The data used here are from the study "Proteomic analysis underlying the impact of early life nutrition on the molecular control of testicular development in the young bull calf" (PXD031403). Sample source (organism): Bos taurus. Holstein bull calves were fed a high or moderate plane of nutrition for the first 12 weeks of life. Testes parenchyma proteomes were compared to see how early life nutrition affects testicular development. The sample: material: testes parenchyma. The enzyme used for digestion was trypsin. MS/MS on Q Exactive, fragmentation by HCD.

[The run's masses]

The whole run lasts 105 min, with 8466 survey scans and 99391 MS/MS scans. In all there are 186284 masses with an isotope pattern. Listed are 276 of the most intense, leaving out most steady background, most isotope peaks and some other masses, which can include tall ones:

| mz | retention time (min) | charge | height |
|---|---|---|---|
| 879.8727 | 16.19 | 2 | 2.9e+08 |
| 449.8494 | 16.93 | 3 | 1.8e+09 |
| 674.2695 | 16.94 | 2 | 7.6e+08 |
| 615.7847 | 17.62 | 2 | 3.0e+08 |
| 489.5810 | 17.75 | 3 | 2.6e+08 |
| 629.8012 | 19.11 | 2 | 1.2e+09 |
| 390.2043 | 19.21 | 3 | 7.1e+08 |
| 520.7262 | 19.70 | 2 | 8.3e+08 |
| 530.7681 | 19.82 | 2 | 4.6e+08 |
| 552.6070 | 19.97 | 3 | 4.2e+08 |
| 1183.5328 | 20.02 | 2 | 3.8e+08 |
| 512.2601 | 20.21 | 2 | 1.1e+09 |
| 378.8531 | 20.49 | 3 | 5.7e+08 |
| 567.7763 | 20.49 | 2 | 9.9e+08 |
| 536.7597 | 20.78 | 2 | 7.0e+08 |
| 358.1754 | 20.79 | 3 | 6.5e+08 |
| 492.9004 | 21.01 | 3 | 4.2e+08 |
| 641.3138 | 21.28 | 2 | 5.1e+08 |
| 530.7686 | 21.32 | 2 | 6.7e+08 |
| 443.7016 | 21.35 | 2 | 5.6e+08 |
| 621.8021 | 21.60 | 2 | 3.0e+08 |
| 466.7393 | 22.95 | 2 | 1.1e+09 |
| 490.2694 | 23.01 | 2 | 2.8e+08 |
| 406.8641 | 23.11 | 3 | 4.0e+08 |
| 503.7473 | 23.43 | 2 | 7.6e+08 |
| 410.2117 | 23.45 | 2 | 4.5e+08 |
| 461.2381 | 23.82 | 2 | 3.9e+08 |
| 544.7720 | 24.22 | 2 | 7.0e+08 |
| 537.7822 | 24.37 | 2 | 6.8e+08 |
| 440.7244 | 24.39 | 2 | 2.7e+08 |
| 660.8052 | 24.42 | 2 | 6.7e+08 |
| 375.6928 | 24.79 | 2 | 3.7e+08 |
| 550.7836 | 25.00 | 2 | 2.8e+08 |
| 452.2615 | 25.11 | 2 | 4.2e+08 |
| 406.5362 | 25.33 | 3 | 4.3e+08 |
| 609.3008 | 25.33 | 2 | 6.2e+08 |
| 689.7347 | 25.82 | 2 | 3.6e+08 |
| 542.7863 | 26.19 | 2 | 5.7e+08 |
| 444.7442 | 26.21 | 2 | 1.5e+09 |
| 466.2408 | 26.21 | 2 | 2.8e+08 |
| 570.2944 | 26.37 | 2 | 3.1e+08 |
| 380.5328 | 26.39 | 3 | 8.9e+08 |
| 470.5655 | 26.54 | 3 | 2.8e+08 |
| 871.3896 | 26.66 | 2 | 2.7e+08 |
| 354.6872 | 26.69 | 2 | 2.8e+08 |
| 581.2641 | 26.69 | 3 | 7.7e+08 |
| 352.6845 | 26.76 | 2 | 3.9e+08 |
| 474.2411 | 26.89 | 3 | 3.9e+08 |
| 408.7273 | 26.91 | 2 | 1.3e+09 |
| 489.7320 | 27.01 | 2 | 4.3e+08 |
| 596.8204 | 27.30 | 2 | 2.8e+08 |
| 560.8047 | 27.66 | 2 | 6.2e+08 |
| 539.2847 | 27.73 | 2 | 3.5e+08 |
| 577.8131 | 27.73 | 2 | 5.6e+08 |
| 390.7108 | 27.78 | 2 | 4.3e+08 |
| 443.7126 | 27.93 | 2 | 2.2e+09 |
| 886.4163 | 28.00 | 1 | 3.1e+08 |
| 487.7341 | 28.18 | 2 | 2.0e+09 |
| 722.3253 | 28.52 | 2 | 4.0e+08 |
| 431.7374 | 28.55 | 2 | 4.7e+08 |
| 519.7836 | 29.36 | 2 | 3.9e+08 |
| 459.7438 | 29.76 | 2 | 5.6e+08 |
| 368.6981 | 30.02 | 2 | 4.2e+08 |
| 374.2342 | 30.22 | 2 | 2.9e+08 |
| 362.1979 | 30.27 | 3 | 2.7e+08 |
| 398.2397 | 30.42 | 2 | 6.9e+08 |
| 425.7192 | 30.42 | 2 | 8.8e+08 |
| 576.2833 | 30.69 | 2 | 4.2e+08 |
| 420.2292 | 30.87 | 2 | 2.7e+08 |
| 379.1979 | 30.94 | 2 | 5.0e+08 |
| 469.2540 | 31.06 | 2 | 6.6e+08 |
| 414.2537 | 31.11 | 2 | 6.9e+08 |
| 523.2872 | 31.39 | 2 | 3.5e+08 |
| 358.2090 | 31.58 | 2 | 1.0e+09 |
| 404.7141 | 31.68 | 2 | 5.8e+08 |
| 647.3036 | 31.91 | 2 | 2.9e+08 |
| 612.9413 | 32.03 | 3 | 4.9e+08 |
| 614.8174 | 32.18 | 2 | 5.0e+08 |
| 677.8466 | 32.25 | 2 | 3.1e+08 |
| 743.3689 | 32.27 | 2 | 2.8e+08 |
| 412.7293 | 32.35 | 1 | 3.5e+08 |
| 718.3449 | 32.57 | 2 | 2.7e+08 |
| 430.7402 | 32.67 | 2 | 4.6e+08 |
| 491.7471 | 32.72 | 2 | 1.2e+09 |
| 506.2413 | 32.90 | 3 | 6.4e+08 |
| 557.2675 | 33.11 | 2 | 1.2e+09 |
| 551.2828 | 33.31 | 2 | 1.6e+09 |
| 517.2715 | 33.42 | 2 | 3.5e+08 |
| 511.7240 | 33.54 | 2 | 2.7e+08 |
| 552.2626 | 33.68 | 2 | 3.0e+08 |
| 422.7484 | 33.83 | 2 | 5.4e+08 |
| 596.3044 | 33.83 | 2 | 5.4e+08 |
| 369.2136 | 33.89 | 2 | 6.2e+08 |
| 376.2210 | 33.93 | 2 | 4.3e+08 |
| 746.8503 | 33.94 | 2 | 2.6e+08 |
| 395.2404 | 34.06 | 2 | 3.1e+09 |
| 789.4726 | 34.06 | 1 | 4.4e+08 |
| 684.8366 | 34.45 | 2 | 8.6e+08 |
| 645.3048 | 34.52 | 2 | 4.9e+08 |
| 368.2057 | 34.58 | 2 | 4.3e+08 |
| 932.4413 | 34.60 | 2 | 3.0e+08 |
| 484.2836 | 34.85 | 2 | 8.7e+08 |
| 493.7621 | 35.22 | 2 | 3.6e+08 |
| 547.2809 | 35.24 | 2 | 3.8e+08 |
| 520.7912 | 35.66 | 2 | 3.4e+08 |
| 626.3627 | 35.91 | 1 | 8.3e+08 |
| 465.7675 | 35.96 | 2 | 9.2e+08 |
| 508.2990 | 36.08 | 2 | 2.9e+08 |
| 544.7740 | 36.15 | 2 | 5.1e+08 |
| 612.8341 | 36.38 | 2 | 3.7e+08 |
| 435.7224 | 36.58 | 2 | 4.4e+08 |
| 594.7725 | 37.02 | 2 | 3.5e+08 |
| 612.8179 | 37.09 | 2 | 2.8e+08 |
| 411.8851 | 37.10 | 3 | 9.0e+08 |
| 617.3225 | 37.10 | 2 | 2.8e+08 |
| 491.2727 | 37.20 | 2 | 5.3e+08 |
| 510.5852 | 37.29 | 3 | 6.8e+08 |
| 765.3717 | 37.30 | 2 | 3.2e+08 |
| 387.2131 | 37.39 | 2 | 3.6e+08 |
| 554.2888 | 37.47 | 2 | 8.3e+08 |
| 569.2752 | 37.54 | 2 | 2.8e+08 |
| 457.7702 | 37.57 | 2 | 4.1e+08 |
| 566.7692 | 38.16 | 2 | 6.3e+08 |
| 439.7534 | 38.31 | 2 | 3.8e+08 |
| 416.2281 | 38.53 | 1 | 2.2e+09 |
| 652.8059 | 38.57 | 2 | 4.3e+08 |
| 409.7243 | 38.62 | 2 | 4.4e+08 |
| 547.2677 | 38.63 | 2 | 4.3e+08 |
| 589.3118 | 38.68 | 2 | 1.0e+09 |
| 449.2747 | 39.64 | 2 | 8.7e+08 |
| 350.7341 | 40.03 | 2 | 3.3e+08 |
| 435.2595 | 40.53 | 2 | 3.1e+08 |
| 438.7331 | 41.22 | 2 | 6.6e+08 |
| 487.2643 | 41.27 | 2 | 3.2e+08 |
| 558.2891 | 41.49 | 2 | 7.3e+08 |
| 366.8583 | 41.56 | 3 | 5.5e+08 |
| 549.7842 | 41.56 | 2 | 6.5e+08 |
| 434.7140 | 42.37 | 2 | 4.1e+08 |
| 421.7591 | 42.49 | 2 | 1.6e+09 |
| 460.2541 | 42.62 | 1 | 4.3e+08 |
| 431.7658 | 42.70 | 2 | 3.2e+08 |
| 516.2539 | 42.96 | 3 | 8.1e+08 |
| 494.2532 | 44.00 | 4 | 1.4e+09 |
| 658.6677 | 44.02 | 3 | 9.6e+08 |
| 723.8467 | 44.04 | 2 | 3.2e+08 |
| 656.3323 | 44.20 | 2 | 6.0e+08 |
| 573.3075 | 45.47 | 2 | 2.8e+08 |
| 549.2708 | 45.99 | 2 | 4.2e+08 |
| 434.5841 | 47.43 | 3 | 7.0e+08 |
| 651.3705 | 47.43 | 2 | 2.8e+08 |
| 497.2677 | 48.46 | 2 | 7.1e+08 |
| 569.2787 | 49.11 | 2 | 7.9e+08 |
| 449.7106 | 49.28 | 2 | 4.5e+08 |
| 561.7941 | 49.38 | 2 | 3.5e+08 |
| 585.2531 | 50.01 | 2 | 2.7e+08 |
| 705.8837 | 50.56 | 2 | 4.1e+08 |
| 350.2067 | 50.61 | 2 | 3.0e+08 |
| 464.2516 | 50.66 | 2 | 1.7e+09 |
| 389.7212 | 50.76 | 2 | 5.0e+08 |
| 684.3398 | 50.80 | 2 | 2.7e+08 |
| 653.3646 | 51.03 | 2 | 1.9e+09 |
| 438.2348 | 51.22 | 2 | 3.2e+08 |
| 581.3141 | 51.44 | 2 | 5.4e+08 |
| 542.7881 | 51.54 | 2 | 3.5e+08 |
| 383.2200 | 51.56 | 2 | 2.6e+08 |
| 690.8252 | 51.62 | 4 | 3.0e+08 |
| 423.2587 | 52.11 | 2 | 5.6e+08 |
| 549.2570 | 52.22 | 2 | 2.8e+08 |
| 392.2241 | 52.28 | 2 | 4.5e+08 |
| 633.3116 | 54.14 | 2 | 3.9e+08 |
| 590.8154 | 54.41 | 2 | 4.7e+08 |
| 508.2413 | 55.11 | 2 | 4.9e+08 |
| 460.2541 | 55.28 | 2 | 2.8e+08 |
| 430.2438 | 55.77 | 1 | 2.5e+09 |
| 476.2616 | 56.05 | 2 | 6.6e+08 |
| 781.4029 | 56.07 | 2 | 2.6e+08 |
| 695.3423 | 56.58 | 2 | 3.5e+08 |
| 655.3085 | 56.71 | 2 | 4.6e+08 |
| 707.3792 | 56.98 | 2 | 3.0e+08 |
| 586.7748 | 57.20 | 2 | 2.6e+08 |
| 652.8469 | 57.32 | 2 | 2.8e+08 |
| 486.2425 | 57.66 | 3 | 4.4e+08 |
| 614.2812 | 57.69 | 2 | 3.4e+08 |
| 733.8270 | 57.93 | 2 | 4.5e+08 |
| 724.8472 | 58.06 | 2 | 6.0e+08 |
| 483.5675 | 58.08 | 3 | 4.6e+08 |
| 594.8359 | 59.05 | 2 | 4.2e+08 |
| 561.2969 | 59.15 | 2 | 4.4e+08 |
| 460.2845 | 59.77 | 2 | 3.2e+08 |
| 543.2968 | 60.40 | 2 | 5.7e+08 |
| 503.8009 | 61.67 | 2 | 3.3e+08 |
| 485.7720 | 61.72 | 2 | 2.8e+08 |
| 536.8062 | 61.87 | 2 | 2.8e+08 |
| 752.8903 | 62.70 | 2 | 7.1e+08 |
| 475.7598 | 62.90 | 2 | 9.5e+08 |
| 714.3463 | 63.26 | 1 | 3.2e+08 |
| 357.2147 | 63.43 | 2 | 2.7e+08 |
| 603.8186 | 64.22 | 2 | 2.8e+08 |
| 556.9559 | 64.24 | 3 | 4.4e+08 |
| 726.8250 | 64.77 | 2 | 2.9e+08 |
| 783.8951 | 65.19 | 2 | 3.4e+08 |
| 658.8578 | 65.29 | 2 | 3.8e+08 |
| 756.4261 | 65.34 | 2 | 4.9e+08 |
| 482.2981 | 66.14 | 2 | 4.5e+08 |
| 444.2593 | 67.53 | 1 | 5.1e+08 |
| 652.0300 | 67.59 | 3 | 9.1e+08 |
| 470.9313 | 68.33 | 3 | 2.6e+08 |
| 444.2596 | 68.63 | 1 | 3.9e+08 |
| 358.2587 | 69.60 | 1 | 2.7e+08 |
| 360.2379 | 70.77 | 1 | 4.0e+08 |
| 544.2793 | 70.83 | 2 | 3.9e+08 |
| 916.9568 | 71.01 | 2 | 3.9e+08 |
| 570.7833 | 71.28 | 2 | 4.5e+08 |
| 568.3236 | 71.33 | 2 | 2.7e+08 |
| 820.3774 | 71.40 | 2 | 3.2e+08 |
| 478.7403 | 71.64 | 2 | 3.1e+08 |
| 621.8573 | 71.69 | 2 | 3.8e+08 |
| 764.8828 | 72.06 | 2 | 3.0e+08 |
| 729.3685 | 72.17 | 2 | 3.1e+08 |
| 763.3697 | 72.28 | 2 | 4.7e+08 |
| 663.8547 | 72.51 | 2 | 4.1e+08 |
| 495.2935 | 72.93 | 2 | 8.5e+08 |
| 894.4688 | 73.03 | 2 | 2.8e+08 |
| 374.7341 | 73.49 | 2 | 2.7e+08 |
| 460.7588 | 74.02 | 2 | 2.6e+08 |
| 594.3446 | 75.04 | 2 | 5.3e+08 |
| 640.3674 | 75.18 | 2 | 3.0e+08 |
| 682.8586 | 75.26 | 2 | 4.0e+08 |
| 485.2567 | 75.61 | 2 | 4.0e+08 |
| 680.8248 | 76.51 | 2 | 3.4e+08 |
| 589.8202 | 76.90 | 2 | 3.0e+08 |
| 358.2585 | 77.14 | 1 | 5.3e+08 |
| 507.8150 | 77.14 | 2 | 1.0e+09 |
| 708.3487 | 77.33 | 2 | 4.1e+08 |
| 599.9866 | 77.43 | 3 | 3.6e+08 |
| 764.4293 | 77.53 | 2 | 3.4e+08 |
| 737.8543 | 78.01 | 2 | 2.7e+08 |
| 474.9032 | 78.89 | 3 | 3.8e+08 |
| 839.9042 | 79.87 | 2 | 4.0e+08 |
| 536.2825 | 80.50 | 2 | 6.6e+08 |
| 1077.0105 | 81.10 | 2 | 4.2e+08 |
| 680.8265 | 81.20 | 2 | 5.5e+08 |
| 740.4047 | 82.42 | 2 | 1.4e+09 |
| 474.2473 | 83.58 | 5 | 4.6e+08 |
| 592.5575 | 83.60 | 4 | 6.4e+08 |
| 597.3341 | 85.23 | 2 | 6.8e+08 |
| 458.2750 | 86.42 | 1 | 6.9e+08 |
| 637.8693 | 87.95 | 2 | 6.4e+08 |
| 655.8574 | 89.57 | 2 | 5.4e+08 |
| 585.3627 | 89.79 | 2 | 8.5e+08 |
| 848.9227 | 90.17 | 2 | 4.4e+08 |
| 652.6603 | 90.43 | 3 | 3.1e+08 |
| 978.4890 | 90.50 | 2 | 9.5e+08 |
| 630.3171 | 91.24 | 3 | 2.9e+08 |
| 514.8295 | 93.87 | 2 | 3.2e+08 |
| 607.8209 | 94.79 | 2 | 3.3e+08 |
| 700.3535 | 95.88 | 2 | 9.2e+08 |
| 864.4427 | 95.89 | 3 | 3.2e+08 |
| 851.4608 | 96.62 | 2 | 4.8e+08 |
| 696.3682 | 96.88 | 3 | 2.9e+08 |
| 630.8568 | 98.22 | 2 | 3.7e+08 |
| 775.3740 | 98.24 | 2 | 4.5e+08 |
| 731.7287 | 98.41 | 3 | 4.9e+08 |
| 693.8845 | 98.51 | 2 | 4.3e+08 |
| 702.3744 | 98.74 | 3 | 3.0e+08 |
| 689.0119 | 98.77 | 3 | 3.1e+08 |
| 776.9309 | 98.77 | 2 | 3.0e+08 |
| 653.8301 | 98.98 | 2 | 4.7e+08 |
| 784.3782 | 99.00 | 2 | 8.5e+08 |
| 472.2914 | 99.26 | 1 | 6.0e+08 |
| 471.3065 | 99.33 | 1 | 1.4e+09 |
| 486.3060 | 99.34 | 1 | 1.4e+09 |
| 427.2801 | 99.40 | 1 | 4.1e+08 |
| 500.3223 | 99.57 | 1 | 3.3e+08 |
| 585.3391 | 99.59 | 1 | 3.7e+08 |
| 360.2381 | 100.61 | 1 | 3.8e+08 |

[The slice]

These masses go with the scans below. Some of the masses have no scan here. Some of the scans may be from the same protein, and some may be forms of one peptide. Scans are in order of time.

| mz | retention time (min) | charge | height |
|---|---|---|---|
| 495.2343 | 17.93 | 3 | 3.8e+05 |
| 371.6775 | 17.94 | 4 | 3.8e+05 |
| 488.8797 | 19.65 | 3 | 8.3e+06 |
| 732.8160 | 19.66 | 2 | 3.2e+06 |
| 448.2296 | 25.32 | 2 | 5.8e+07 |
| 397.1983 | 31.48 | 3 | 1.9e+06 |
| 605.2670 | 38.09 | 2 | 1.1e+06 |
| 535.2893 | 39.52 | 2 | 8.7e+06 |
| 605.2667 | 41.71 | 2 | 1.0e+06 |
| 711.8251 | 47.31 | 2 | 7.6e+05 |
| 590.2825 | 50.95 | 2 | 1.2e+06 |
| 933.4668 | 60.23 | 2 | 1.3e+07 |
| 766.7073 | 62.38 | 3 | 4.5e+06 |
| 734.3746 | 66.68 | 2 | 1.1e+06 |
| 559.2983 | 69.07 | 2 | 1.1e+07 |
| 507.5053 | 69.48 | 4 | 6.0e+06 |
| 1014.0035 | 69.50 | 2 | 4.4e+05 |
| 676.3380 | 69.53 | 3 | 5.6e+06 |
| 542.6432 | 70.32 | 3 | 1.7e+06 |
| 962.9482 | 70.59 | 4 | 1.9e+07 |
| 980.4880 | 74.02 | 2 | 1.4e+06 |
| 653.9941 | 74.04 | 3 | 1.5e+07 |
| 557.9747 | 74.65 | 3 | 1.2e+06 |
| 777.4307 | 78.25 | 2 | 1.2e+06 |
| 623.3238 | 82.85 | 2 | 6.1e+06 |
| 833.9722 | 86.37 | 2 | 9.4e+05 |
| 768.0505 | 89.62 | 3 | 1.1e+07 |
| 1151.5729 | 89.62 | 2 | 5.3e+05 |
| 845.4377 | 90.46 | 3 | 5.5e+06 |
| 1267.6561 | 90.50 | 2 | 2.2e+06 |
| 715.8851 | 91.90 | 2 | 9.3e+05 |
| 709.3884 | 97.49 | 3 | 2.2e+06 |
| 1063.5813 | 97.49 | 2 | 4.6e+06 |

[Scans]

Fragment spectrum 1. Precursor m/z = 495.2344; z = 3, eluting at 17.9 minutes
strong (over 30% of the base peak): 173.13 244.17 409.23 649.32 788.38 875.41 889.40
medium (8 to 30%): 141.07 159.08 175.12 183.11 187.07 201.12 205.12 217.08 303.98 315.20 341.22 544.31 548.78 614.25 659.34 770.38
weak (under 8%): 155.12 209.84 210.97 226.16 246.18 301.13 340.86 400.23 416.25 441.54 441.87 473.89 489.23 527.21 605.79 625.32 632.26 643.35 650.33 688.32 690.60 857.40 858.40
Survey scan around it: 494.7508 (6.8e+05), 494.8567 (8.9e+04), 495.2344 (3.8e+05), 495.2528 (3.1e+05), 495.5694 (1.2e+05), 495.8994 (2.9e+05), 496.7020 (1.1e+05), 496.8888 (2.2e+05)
Ion assignments:
a2	159.08
y1	175.12
b2	187.07
y3^2	205.12
y3	409.23
precursor-H2O^3	489.23
y9^2	548.78
y10^2	605.79
y11^2	649.32
Possible peptides:
  GESNSDRLTDPHR [0.99]
Likely also present: LSEDQTAPK [z=2] - b2 201.12, y2 244.17, y3 315.20, y4 416.25, y5 544.31, y6 659.34, y7 788.38, y8 875.41

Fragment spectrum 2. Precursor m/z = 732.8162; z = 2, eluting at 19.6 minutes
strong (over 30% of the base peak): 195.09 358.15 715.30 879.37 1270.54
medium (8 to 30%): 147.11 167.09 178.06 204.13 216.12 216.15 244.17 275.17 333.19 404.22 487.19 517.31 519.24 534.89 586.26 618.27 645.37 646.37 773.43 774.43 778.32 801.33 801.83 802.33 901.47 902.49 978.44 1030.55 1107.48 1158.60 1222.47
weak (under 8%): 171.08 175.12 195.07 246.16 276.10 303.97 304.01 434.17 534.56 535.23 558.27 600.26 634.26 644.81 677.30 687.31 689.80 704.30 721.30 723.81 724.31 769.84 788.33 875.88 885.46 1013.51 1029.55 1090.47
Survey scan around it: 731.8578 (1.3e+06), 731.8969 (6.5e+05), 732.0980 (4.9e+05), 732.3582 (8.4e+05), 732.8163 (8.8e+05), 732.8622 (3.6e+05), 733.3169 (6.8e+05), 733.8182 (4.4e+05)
Ion assignments:
y1	147.11
a2	167.09
b2	195.09
y2	204.13
y3	275.17
b3	358.15
b4	487.19
y5	519.24
a5	558.27
b5	586.26
y6	634.26
b6	687.31
y13^2	704.30
y7	721.30
precursor-H2O^2	723.81
precursor-H2O^2 M+1	724.31
y8	778.32
y9	879.37
y10	978.44
y11	1107.48
y12	1270.54
Possible peptides:
  GHYEVTGSDDEAGK [0.99]
Likely also present: ASM(ox)QQQQQLASAR [z=2] - y1 175.12, y2 246.16, y3 333.19, y4 404.22, b4 434.17, y5 517.31, y6 645.37, y7 773.43

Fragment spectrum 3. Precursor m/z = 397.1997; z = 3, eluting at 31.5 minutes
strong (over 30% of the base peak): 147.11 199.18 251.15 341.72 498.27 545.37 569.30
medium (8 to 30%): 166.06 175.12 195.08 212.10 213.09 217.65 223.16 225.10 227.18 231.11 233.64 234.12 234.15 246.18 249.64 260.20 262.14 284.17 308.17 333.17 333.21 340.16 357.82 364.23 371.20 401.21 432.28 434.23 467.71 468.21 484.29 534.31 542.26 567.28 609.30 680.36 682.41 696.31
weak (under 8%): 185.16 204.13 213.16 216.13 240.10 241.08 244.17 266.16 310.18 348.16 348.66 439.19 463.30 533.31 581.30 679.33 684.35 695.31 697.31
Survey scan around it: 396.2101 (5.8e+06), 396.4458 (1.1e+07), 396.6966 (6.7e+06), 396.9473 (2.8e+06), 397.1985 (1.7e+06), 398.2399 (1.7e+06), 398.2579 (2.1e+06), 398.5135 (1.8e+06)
Ion assignments:
y1	147.11
y2	262.14
b3	308.17
y3	333.17
y6^2	348.66
y4	434.23
y5	581.30
b6	609.30
y6	696.31
Possible peptides:
  AVHSVDFTADK [0.90]

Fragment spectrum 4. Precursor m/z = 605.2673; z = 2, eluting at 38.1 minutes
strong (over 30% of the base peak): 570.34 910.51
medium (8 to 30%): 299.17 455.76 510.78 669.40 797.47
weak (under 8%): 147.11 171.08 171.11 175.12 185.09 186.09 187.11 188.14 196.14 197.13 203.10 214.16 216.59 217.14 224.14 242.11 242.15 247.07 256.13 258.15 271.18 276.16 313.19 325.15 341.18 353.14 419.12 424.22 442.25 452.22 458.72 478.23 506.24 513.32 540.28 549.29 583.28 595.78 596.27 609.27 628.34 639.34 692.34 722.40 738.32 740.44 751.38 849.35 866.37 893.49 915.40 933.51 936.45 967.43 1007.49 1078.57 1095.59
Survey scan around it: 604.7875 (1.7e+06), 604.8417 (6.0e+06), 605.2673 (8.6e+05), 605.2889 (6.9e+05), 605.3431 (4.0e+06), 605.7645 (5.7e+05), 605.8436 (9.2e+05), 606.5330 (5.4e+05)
Ion assignments:
y1	175.12
b4	419.12
y4	506.24
y6-CH4SO	628.34
y6	692.34
Possible peptides:
  GDMDVSVPSM(ox)R [0.90]

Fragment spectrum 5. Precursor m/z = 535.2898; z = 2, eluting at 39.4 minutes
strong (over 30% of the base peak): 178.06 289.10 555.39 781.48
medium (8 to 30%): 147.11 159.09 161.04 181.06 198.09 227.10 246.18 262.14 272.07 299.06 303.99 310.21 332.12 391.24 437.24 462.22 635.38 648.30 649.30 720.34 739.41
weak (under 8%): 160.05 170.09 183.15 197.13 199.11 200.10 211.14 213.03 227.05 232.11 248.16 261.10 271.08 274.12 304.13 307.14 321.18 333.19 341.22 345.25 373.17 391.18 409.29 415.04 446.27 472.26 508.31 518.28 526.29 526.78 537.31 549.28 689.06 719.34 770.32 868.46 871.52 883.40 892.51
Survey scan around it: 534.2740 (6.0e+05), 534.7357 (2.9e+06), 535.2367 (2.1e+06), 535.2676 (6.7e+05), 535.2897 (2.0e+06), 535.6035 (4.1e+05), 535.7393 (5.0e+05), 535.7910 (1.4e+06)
Ion assignments:
y1	147.11
y2	246.18
a2	261.10
b2-H2O	271.08
b2-NH3	272.07
b2	289.10
int(PLV)	310.21
y3	345.25
y7^2	391.24
int(PEPL)	437.24
y8-H2O^2	446.27
precursor-H2O^2	526.29
precursor-NH3^2	526.78
y5	555.39
int(PEPLVV)	635.38
y7	781.48
y8-NH3	892.51
Possible peptides:
  C(cam)QPEPLVVK [0.99]
Likely also present: EGYAWAEDK [z=2] - y2 262.14, y3 391.18, y4 462.22, y5 648.30, y6 719.34

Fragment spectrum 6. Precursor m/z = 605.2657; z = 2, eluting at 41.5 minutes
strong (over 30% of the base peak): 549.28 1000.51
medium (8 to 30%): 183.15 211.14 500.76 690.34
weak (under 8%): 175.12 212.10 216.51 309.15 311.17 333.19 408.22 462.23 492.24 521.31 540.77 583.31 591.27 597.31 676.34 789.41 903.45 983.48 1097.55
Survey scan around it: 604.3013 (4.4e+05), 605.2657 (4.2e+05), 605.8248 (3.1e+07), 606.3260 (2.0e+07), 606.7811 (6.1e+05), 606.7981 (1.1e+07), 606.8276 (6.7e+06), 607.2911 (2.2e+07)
Ion assignments:
y1	175.12
y6	676.34
Possible peptides:
  GDM(ox)DVSVPSMR [0.60]
Likely also present: LPPNVVEESAR [z=2] - b2 211.14, y3 333.19, y4 462.23, b5 521.31, y5 591.27, y6 690.34, y7 789.41, y8 903.45, y9 1000.51, y10 1097.55

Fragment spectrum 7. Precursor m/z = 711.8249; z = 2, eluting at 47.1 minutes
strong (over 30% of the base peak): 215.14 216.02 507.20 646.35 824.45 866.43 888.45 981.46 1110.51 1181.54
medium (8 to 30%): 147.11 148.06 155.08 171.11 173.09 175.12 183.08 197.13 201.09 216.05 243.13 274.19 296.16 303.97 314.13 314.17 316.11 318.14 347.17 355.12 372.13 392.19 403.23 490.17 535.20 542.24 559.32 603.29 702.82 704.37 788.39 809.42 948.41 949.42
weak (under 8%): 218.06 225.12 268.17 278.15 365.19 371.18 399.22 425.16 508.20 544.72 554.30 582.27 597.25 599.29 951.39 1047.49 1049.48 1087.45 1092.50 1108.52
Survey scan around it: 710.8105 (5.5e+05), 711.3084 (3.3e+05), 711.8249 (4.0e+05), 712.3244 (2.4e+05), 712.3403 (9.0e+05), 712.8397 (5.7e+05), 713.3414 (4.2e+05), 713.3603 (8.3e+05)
Ion assignments:
y1	147.11
b2	218.06
y3	365.19
b4	372.13
a5	507.20
b5	535.20
y11^2	603.29
precursor-H2O^2	702.82
y6	704.37
y8-CH4SO	824.45
y8	888.45
y10	1108.52
Possible peptides:
  C(cam)GPGYPSPLEAM(ox)K [0.99]
Likely also present: ELAEDGYSGVEVR [z=2] - y1 175.12, b2 243.13, y2 274.19, b3 314.17, y3 403.23, y5 559.32, y6 646.35, y7 809.42, y8 866.43, y9 981.46, y10 1110.51, y11 1181.54

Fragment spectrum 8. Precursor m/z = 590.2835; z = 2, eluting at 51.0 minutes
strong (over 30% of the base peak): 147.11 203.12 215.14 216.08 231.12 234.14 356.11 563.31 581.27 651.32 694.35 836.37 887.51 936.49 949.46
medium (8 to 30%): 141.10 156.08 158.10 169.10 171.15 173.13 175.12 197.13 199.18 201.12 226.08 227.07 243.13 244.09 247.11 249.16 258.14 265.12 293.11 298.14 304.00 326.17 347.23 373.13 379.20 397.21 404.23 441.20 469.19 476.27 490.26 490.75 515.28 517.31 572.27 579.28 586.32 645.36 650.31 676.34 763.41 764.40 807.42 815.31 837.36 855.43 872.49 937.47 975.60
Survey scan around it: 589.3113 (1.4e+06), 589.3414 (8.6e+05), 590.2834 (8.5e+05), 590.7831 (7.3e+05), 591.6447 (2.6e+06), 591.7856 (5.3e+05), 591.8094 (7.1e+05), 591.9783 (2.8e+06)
Ion assignments:
y1	147.11
b2-H2O	226.08
b2-NH3	227.07
y2	234.14
b2	244.09
y3	347.23
b3-NH3	356.11
b3	373.13
b4-NH3	469.19
y4	476.27
y5	563.31
precursor-H2O^2	581.27
y6-H2O	676.34
y6	694.35
y7	807.42
b7-H2O	815.31
y8	936.49
Possible peptides:
  QDELMSEISK [0.99]

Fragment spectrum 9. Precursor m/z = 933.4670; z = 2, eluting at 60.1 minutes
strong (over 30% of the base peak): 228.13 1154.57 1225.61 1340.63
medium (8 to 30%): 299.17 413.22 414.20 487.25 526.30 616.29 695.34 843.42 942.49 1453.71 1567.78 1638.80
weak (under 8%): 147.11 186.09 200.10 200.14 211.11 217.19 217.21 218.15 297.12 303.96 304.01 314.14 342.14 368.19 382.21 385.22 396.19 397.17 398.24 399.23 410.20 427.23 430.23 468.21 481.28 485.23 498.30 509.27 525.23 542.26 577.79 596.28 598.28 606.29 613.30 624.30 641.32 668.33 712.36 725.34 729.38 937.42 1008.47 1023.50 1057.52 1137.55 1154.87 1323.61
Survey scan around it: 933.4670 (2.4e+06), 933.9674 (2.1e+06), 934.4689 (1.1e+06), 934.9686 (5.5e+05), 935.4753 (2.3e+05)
Ion assignments:
y1	147.11
int(AN)	186.09
int(QA)	200.10
a2	200.14
b2-NH3	211.11
y2	218.15
b2	228.13
b3	299.17
int(QAN)	314.14
a4	385.22
b4-NH3	396.19
b4	413.22
int(ANLD)	414.20
int(QANL)	427.23
y4	430.23
y5	487.25
a5	498.30
b5-NH3	509.27
b5	526.30
y11^2	577.79
y6-H2O	598.28
y12^2	613.30
y6	616.29
b6-NH3	624.30
b6	641.32
b7-NH3	695.34
b7	712.36
y7	729.38
y8	843.42
y9	942.49
b10	1023.50
y10	1057.52
b11	1137.55
y11	1154.57
y12	1225.61
y13-NH3	1323.61
y13	1340.63
y14	1453.71
y15	1567.78
y16	1638.80
Possible peptides:
  VQANLDAPDVNIEGPDAK [0.99]

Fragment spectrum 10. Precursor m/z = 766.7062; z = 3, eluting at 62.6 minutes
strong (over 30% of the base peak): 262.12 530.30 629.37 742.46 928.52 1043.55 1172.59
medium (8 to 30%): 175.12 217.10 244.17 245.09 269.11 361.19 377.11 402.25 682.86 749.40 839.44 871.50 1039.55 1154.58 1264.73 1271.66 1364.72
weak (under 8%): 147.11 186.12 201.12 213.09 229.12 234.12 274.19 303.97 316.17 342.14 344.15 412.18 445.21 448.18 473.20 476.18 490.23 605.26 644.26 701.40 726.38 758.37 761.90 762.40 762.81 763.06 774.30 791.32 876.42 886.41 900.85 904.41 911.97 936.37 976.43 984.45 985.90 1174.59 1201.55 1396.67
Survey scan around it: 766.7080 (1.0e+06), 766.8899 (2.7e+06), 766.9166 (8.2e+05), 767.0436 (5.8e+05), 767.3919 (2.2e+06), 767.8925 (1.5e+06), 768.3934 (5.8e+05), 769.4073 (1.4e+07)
Ion assignments:
y1	147.11
b4	377.11
b5-CH4SO	412.18
a5	448.18
b5	476.18
y13^2	682.86
y15^2	761.90
y15^2 M+1	762.40
y8	839.44
y19^2	911.97
y10	1039.55
y13	1364.72
Possible peptides:
  GGM(ox)DVSGGVSAPDISLGEGHVNVK [0.90]

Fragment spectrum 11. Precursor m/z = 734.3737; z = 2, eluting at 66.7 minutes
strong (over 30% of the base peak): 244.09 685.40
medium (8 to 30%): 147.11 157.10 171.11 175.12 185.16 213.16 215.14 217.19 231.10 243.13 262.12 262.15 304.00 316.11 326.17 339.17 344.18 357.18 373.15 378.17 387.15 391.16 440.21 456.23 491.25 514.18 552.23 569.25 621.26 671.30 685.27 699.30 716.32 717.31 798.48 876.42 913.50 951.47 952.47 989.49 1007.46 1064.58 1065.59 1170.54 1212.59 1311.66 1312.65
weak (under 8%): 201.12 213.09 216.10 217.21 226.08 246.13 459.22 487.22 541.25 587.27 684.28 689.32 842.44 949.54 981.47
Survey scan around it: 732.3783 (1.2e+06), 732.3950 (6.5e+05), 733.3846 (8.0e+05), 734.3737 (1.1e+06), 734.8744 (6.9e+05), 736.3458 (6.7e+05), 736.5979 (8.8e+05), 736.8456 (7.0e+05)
Ion assignments: no assignments
Possible peptides: unidentified

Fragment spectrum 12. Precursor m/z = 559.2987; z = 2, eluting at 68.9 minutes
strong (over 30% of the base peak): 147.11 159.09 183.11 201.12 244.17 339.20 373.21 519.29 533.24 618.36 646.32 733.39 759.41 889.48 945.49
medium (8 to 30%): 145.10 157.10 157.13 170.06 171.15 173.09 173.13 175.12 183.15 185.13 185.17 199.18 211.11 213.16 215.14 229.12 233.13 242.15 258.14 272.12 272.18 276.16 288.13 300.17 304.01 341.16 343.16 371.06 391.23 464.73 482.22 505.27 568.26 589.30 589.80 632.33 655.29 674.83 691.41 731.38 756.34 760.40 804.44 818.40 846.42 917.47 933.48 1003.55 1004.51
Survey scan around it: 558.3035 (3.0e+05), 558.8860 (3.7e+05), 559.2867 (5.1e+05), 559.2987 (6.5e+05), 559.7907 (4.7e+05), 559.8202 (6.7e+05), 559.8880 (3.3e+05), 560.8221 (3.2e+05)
Ion assignments:
y1	147.11
a2	201.12
b2-H2O	211.11
b2	229.12
y2	244.17
a3	258.14
int(GVD)	272.12
int(DIN)	343.16
y3	391.23
b5-H2O	482.22
y4	505.27
y5	618.36
y6	733.39
y8	889.48
Possible peptides:
  EVGVDINFPK [0.99]
Likely also present: ATWLLC(cam)PEK [z=2] - b2 173.09, y2 276.16, y3 373.21, y4 533.24, y5 646.32, y6 759.41, y7 945.49

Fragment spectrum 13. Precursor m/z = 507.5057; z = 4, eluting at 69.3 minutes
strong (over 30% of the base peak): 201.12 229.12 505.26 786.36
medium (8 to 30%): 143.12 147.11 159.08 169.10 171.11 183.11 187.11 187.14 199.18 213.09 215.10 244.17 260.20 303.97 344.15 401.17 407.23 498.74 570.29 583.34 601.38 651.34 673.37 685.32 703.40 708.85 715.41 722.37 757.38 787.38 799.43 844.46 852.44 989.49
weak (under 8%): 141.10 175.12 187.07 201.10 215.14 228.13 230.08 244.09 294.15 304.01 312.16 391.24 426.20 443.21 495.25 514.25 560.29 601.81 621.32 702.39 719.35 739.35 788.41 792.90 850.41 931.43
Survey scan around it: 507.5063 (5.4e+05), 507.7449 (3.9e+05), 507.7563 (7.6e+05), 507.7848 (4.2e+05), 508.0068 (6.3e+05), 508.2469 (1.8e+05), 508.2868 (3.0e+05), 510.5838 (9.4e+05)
Ion assignments:
y1	147.11
a2	187.11
b2	215.10
y2	260.20
int(PDV)	312.16
int(DID)	344.15
int(PDVN)	426.20
b4	443.21
y8^2	495.25
y13^3	505.26
b5	514.25
y4	583.34
y10^2	601.81
y11^2	651.34
y12^2	708.85
y13^2	757.38
y14^2	792.90
y15^2	850.41
y7	852.44
y8	989.49
Possible peptides:
  VDIDAPDVNVHGPDWHLK [0.99]

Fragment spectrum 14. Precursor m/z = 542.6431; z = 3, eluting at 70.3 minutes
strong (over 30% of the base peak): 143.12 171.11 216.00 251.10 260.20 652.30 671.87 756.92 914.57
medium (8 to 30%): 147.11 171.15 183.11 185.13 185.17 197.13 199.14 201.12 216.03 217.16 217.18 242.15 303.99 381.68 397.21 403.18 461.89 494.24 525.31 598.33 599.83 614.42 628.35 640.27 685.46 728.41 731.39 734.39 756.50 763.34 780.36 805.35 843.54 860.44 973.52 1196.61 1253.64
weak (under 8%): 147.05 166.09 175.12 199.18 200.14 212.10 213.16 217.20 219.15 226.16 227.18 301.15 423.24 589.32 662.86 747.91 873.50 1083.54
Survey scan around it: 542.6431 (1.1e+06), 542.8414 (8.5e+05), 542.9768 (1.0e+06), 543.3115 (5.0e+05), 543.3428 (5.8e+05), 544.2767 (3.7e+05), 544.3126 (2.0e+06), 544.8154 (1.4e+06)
Ion assignments:
a2	143.12
y1	147.11
b2	171.11
int(IS-H2O)	183.11
int(IS)	201.12
int(PK)	226.16
y2	260.20
b6	525.31
y11^2	599.83
y12^2	628.35
y13-H2O^2	662.86
y13^2	671.87
y14^2	728.41
y7	731.39
y15-H2O^2	747.91
y15^2	756.92
y8	860.44
y9	973.52
Possible peptides:
  IGISGPKLEGGELDLK [0.99]

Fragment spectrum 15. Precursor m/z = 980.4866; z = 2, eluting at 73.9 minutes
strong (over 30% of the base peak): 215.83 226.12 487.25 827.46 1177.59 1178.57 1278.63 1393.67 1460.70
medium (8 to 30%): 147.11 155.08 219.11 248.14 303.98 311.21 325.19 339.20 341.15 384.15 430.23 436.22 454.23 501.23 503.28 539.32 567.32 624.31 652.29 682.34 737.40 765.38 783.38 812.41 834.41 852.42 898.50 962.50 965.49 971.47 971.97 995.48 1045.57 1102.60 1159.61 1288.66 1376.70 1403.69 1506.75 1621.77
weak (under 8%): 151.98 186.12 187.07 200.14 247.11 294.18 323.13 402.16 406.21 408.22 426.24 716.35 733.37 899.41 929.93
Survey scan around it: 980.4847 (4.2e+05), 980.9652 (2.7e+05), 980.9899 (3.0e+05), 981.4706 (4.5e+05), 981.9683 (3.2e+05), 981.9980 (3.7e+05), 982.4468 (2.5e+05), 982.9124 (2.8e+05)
Ion assignments:
y1	147.11
b2	155.08
y2-H2O	186.12
b3	226.12
a4	311.21
b4	339.20
int(GPEG)	341.15
a5	426.24
y4	430.23
b5-H2O	436.22
b5	454.23
y5	487.25
a6	539.32
b6	567.32
y6	624.31
b7	682.34
y7	737.40
b8-H2O	765.38
b8	783.38
y8-H2O	834.41
y8	852.42
y9	965.49
precursor-H2O^2	971.47
precursor-NH3^2	971.97
b10	995.48
y11	1177.59
y12	1278.63
y13	1393.67
y14	1506.75
y15	1621.77
Possible peptides:
  GPALDIDTPDIDIHGPEGK [0.99]
Likely also present: DATNVGDEGGFAPNILENK [z=2] - b2 187.07, b4 402.16, b5 501.23, y4 503.28, y7 827.46, y8 898.50, y9 1045.57, y11 1159.61, y12 1288.66, y13 1403.69, y14 1460.70

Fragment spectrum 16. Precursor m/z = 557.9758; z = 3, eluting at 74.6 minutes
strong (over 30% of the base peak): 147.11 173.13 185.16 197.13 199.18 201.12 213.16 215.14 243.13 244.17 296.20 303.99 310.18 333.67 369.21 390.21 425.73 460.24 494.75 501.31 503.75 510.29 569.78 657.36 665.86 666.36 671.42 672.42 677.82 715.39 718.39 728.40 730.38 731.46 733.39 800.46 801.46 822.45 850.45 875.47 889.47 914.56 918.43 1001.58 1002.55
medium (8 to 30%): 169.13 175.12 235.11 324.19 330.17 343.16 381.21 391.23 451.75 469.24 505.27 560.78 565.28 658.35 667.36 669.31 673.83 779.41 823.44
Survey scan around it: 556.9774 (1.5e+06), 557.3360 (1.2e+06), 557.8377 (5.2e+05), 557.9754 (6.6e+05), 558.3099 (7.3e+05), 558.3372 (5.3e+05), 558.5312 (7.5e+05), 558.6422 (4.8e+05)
Against scan 12, the neutral mass is about 554.32 Da heavier. The peaks in common include that scan's y1, y2, y3, y4, y6 and y8.
Ion assignments:
y1	147.11
a2	215.14
b2	243.13
y2	244.17
b3-H2O	324.19
int(DIN)	343.16
y3	391.23
y4	505.27
y12^2	665.86
b6-H2O	666.36
y13^2	715.39
y6	733.39
b8-H2O	822.45
b8-NH3	823.44
y8	889.47
Possible peptides:
  ELVGREVGVDINFPK [0.99]
Likely also present: RVDGHTLASSNTDFAFSLYK [z=4] - y2 310.18, y4 510.29, b5 565.28, y5 657.36, y6 728.40, b7 779.41, b8 850.45, y7 875.47

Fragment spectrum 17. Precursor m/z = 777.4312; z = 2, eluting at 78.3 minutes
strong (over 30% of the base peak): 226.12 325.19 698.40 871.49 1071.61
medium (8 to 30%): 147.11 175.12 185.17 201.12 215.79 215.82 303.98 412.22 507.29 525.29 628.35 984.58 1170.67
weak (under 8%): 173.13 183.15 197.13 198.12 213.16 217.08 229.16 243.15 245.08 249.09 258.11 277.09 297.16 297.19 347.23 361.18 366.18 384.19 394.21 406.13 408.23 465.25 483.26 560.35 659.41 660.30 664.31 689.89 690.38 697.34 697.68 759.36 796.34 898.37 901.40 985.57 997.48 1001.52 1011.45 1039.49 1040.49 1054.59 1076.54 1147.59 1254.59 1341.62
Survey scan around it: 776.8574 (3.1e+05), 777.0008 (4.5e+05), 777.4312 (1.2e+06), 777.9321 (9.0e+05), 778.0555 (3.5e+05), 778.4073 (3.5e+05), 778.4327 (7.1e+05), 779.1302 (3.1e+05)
Ion assignments:
y1	147.11
int(SI-CO)	173.13
int(PQ-CO)	198.12
int(SI)	201.12
int(PQ)	226.12
int(APQ)	297.16
int(PQV)	325.19
y3	347.23
b4-H2O	366.18
b4	384.19
int(PQVS)	412.22
b5-H2O	465.25
b5	483.26
y5	560.35
y6	659.41
y13^2	698.40
y8	871.49
y9	984.58
y10-NH3	1054.59
y10	1071.61
y11	1170.67
Possible peptides:
  SAPQVSIPDVNVSLK [0.99]

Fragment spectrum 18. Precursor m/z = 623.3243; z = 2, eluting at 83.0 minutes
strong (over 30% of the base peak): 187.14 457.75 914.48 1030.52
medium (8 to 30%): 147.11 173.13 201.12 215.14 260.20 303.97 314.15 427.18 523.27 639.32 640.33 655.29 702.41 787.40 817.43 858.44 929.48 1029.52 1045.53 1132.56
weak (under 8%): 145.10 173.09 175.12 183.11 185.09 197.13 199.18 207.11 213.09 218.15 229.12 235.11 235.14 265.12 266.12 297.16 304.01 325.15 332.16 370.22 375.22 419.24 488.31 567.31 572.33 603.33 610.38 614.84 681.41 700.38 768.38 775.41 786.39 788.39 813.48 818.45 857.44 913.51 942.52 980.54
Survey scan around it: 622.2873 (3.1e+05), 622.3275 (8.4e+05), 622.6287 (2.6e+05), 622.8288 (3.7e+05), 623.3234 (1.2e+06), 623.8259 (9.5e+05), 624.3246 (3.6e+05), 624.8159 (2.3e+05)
Ion assignments:
y1	147.11
a2	173.13
b2-H2O	183.11
int(PD-CO)	185.09
b2	201.12
int(PD)	213.09
int(DL)	229.12
y2	260.20
b3-H2O	314.15
b3	332.16
y3	375.22
int(PDVD)	427.18
y8^2	457.75
y4	488.31
y9^2	523.27
y5	603.33
int(PDVDLD)	655.29
y6	702.41
y7	817.43
y8	914.48
y9	1045.53
y10	1132.56
Possible peptides:
  ISMPDVDLDLK [0.99]
Likely also present: TITAAFGYPFR [z=2] - y1 175.12, b2 215.14, y3 419.24, y5 639.32, y7 857.44, y9 1029.52

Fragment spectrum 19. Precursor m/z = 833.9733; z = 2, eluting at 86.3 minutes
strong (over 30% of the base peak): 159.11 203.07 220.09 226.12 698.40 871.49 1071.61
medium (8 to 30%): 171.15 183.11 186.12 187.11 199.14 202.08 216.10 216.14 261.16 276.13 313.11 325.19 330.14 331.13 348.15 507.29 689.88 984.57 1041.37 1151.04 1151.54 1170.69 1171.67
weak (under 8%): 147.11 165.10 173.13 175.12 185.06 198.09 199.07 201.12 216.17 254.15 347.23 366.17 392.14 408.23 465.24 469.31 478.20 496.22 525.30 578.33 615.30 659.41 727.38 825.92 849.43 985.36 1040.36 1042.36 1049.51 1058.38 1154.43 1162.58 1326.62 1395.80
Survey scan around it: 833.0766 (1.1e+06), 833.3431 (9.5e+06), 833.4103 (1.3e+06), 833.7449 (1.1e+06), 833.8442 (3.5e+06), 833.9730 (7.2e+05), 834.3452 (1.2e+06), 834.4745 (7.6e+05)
Against scan 17, the neutral mass is about 113.08 Da heavier. The peaks in common include scan 17's y1, y3, y6, y8, y9, y10 and y13^2.
Ion assignments:
y1	147.11
a2	173.13
b2-H2O	183.11
b2	201.12
b3-H2O	254.15
int(PQV)	325.19
y3	347.23
int(PQVSI)	525.30
b6-H2O	578.33
y6	659.41
y13-NH3^2	689.88
y13^2	698.40
y8	871.49
y9	984.57
y10	1071.61
Possible peptides:
  ISAPQVSIPDVNVSLK [0.99]

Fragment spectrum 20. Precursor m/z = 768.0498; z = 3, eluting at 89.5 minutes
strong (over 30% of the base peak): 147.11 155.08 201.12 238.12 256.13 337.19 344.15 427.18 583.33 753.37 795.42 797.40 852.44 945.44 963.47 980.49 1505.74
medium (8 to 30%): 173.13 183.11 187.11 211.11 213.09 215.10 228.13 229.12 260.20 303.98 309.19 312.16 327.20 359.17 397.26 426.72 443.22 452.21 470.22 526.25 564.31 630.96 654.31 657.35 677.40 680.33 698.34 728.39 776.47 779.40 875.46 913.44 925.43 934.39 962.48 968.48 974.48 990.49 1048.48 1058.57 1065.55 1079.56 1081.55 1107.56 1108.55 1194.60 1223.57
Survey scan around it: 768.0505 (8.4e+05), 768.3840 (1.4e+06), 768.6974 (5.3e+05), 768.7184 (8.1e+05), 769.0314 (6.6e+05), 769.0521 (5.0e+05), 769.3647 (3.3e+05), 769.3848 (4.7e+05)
Ion assignments:
y1	147.11
b2	155.08
b4-NH3^2	183.11
y2	260.20
int(PDV)	312.16
int(DID)	344.15
y3	397.26
y7^2	426.72
int(PDVD)	427.18
int(VDID)	443.22
int(PDVDV)	526.25
y4	583.33
int(PDVDVQ)	654.31
y13^2	753.37
b8-NH3	779.40
y6	795.42
y7	852.44
b9-H2O	875.46
y8-H2O	962.48
y8-NH3	963.47
y8	980.49
b10-H2O	990.49
y9	1079.56
b11	1107.56
y10	1194.60
y13	1505.74
Possible peptides:
  GPKVDIDAPDVDVQGPDWHLK at M+1 [0.90]

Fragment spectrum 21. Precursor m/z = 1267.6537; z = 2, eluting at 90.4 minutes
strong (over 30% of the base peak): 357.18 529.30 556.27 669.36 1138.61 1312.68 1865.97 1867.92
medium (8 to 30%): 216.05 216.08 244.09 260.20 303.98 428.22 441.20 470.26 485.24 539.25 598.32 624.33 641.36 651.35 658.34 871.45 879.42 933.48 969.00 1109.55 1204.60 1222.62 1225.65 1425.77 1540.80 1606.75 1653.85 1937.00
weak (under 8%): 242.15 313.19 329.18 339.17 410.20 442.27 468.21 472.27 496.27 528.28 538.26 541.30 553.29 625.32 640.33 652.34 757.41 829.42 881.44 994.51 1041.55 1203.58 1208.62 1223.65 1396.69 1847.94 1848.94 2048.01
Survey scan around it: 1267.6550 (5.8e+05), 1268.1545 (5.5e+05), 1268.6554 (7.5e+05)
Ion assignments:
int(IQ)	242.15
int(GGE)	244.09
y2	260.20
int(IQA)	313.19
a4	329.18
b4-H2O	339.17
b4	357.18
int(GEIQ)	428.22
int(PDLD)	441.20
a5	442.27
b5	470.26
y4	472.27
y5	529.30
b6	598.32
y6-H2O	640.33
a7	641.36
b7-H2O	651.35
b7-NH3	652.34
y6	658.34
b7	669.36
y7	757.41
y8	871.45
b9	881.44
y18^2	933.48
y19^2	969.00
b10	994.51
y10	1041.55
b11	1109.55
y11	1138.61
b12-H2O	1204.60
y12-NH3	1208.62
b12	1222.62
y12	1225.65
y13	1312.68
b14	1396.69
y14	1425.77
y15	1540.80
y16	1653.85
y18-H2O	1847.94
y18-NH3	1848.94
y18	1865.97
y19	1937.00
y20-NH3	2048.01
Possible peptides:
  IGGEIQAPDLDISSPGINVEGPDIK [0.99]

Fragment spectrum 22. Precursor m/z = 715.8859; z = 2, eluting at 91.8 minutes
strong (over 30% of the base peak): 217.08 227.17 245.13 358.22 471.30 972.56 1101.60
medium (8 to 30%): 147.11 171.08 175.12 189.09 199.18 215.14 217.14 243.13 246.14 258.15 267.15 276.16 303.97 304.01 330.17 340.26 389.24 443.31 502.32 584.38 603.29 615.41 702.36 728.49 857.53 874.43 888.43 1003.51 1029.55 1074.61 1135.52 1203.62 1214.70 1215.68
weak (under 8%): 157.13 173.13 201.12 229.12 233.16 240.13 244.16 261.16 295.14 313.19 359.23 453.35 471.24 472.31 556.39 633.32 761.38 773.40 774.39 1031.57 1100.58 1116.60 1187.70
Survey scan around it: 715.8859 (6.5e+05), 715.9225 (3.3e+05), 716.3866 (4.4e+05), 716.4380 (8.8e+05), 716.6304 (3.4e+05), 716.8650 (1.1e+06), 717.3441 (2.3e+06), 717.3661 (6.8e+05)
Ion assignments:
y1	147.11
a2	189.09
b2	217.08
y2-H2O	258.15
y2	276.16
b3	330.17
int(ILI)	340.26
y3	389.24
int(ILIL)	453.35
y4	502.32
y5	615.41
y6	728.49
y7	857.53
y8	972.56
y9	1101.60
y10	1214.70
Possible peptides:
  SELEDEILILEK [0.99]

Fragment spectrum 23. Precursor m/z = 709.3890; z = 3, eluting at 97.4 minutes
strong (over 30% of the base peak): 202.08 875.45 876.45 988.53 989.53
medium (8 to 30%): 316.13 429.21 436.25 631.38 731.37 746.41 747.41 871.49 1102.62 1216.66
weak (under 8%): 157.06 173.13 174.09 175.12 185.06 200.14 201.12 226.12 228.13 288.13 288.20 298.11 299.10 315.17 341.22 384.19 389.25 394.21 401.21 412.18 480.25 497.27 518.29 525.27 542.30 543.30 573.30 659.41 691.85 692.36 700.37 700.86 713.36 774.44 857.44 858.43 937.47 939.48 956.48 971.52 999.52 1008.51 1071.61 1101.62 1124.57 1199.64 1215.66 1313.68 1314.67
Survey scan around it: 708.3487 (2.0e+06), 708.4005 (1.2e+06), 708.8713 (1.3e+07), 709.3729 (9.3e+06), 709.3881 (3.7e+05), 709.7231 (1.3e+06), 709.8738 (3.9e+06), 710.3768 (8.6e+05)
Against scan 19, the neutral mass is about 459.21 Da heavier. Recurring here: that scan's y6, y8 and y10.
Ion assignments:
a3	228.13
y8^2	436.25
b6	573.30
y6	659.41
b8-H2O	713.36
b8	731.37
y7	774.44
y8	871.49
b10	956.48
y10	1071.61
b12-H2O	1124.57
Possible peptides:
  APSFGISAPQVSIPDVNVSLK [0.90]
Likely also present: NSNILEDLETLR [z=2] - y1 175.12, b2 202.08, y2 288.20, b3 316.13, y3 389.25, b4 429.21, y4 518.29, b5 542.30, y5 631.38, y6 746.41, y7 875.45, y8 988.53, y9 1101.62, y10 1215.66

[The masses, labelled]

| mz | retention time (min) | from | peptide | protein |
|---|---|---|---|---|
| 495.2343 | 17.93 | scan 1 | GESNSDRLTDPHR | MIA2 |
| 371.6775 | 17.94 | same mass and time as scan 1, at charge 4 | GESNSDRLTDPHR | MIA2 |
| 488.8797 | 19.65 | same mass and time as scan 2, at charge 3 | GHYEVTGSDDEAGK | AHNAK |
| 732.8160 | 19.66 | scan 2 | GHYEVTGSDDEAGK | AHNAK |
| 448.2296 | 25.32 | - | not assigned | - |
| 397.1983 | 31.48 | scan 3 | AVHSVDFTADK | UTP15 |
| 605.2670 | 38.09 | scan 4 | GDMDVSVPSM(ox)R | AHNAK |
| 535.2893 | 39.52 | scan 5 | C(cam)QPEPLVVK | SELENBP1 |
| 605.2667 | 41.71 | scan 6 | GDM(ox)DVSVPSMR (uncertain) | AHNAK, if the peptide is right |
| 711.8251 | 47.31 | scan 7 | C(cam)GPGYPSPLEAM(ox)K | SELENBP1 |
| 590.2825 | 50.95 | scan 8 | QDELMSEISK | MIA2 |
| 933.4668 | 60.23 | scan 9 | VQANLDAPDVNIEGPDAK | AHNAK |
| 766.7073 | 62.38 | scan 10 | GGM(ox)DVSGGVSAPDISLGEGHVNVK | AHNAK |
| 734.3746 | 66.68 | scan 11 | not assigned | - |
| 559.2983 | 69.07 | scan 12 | EVGVDINFPK | AHNAK |
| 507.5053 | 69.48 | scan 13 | VDIDAPDVNVHGPDWHLK | AHNAK |
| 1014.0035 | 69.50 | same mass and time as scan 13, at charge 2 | VDIDAPDVNVHGPDWHLK | AHNAK |
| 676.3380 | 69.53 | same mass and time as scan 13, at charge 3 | VDIDAPDVNVHGPDWHLK | AHNAK |
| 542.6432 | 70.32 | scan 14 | IGISGPKLEGGELDLK | AHNAK |
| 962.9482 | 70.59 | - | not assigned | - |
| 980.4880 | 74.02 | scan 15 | GPALDIDTPDIDIHGPEGK | AHNAK |
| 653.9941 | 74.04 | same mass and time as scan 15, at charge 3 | GPALDIDTPDIDIHGPEGK | AHNAK |
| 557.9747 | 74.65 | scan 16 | ELVGREVGVDINFPK | AHNAK |
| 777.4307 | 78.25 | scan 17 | SAPQVSIPDVNVSLK | AHNAK |
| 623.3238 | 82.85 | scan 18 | ISMPDVDLDLK | AHNAK |
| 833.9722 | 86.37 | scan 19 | ISAPQVSIPDVNVSLK | AHNAK |
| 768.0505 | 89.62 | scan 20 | GPKVDIDAPDVDVQGPDWHLK at M+1 | AHNAK |
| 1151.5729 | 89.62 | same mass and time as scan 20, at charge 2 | GPKVDIDAPDVDVQGPDWHLK at M+1 | AHNAK |
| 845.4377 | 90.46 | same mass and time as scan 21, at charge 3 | IGGEIQAPDLDISSPGINVEGPDIK | AHNAK |
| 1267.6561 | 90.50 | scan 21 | IGGEIQAPDLDISSPGINVEGPDIK | AHNAK |
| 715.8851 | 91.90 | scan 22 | SELEDEILILEK | MIA2 |
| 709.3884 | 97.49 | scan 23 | APSFGISAPQVSIPDVNVSLK | AHNAK |
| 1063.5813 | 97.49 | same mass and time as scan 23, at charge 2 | APSFGISAPQVSIPDVNVSLK | AHNAK |

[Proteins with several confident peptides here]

- Scans 1, 8 and 22: 3 peptides of Melanoma inhibitory activity protein 2 (MIA2, A0A3Q1MUH0). These scans cover residues 744-755, 767-776 and 1180-1192 of its 1409 residues.
- Scans 2, 4, 9, 10, 12, 13, 14, 15, 16, 17, 18, 19, 20, 21 and 23: 15 peptides of AHNAK nucleoprotein (AHNAK, A0A3Q1NE82). These scans cover residues 3653-3673, 3784-3801, 4299-4317, 4591-4601, 4672-4687, 4857-4881, 4908-4925, 4928-4948, 5055-5065, 5318-5341, 5422-5436 and 5584-5597 of its 5640 residues. Scan 6 may belong here too.
- Scans 5 and 7: 2 peptides of Methanethiol oxidase (SELENBP1, Q2KJ32). These scans cover residues 8-20 and 371-379 of its 472 residues.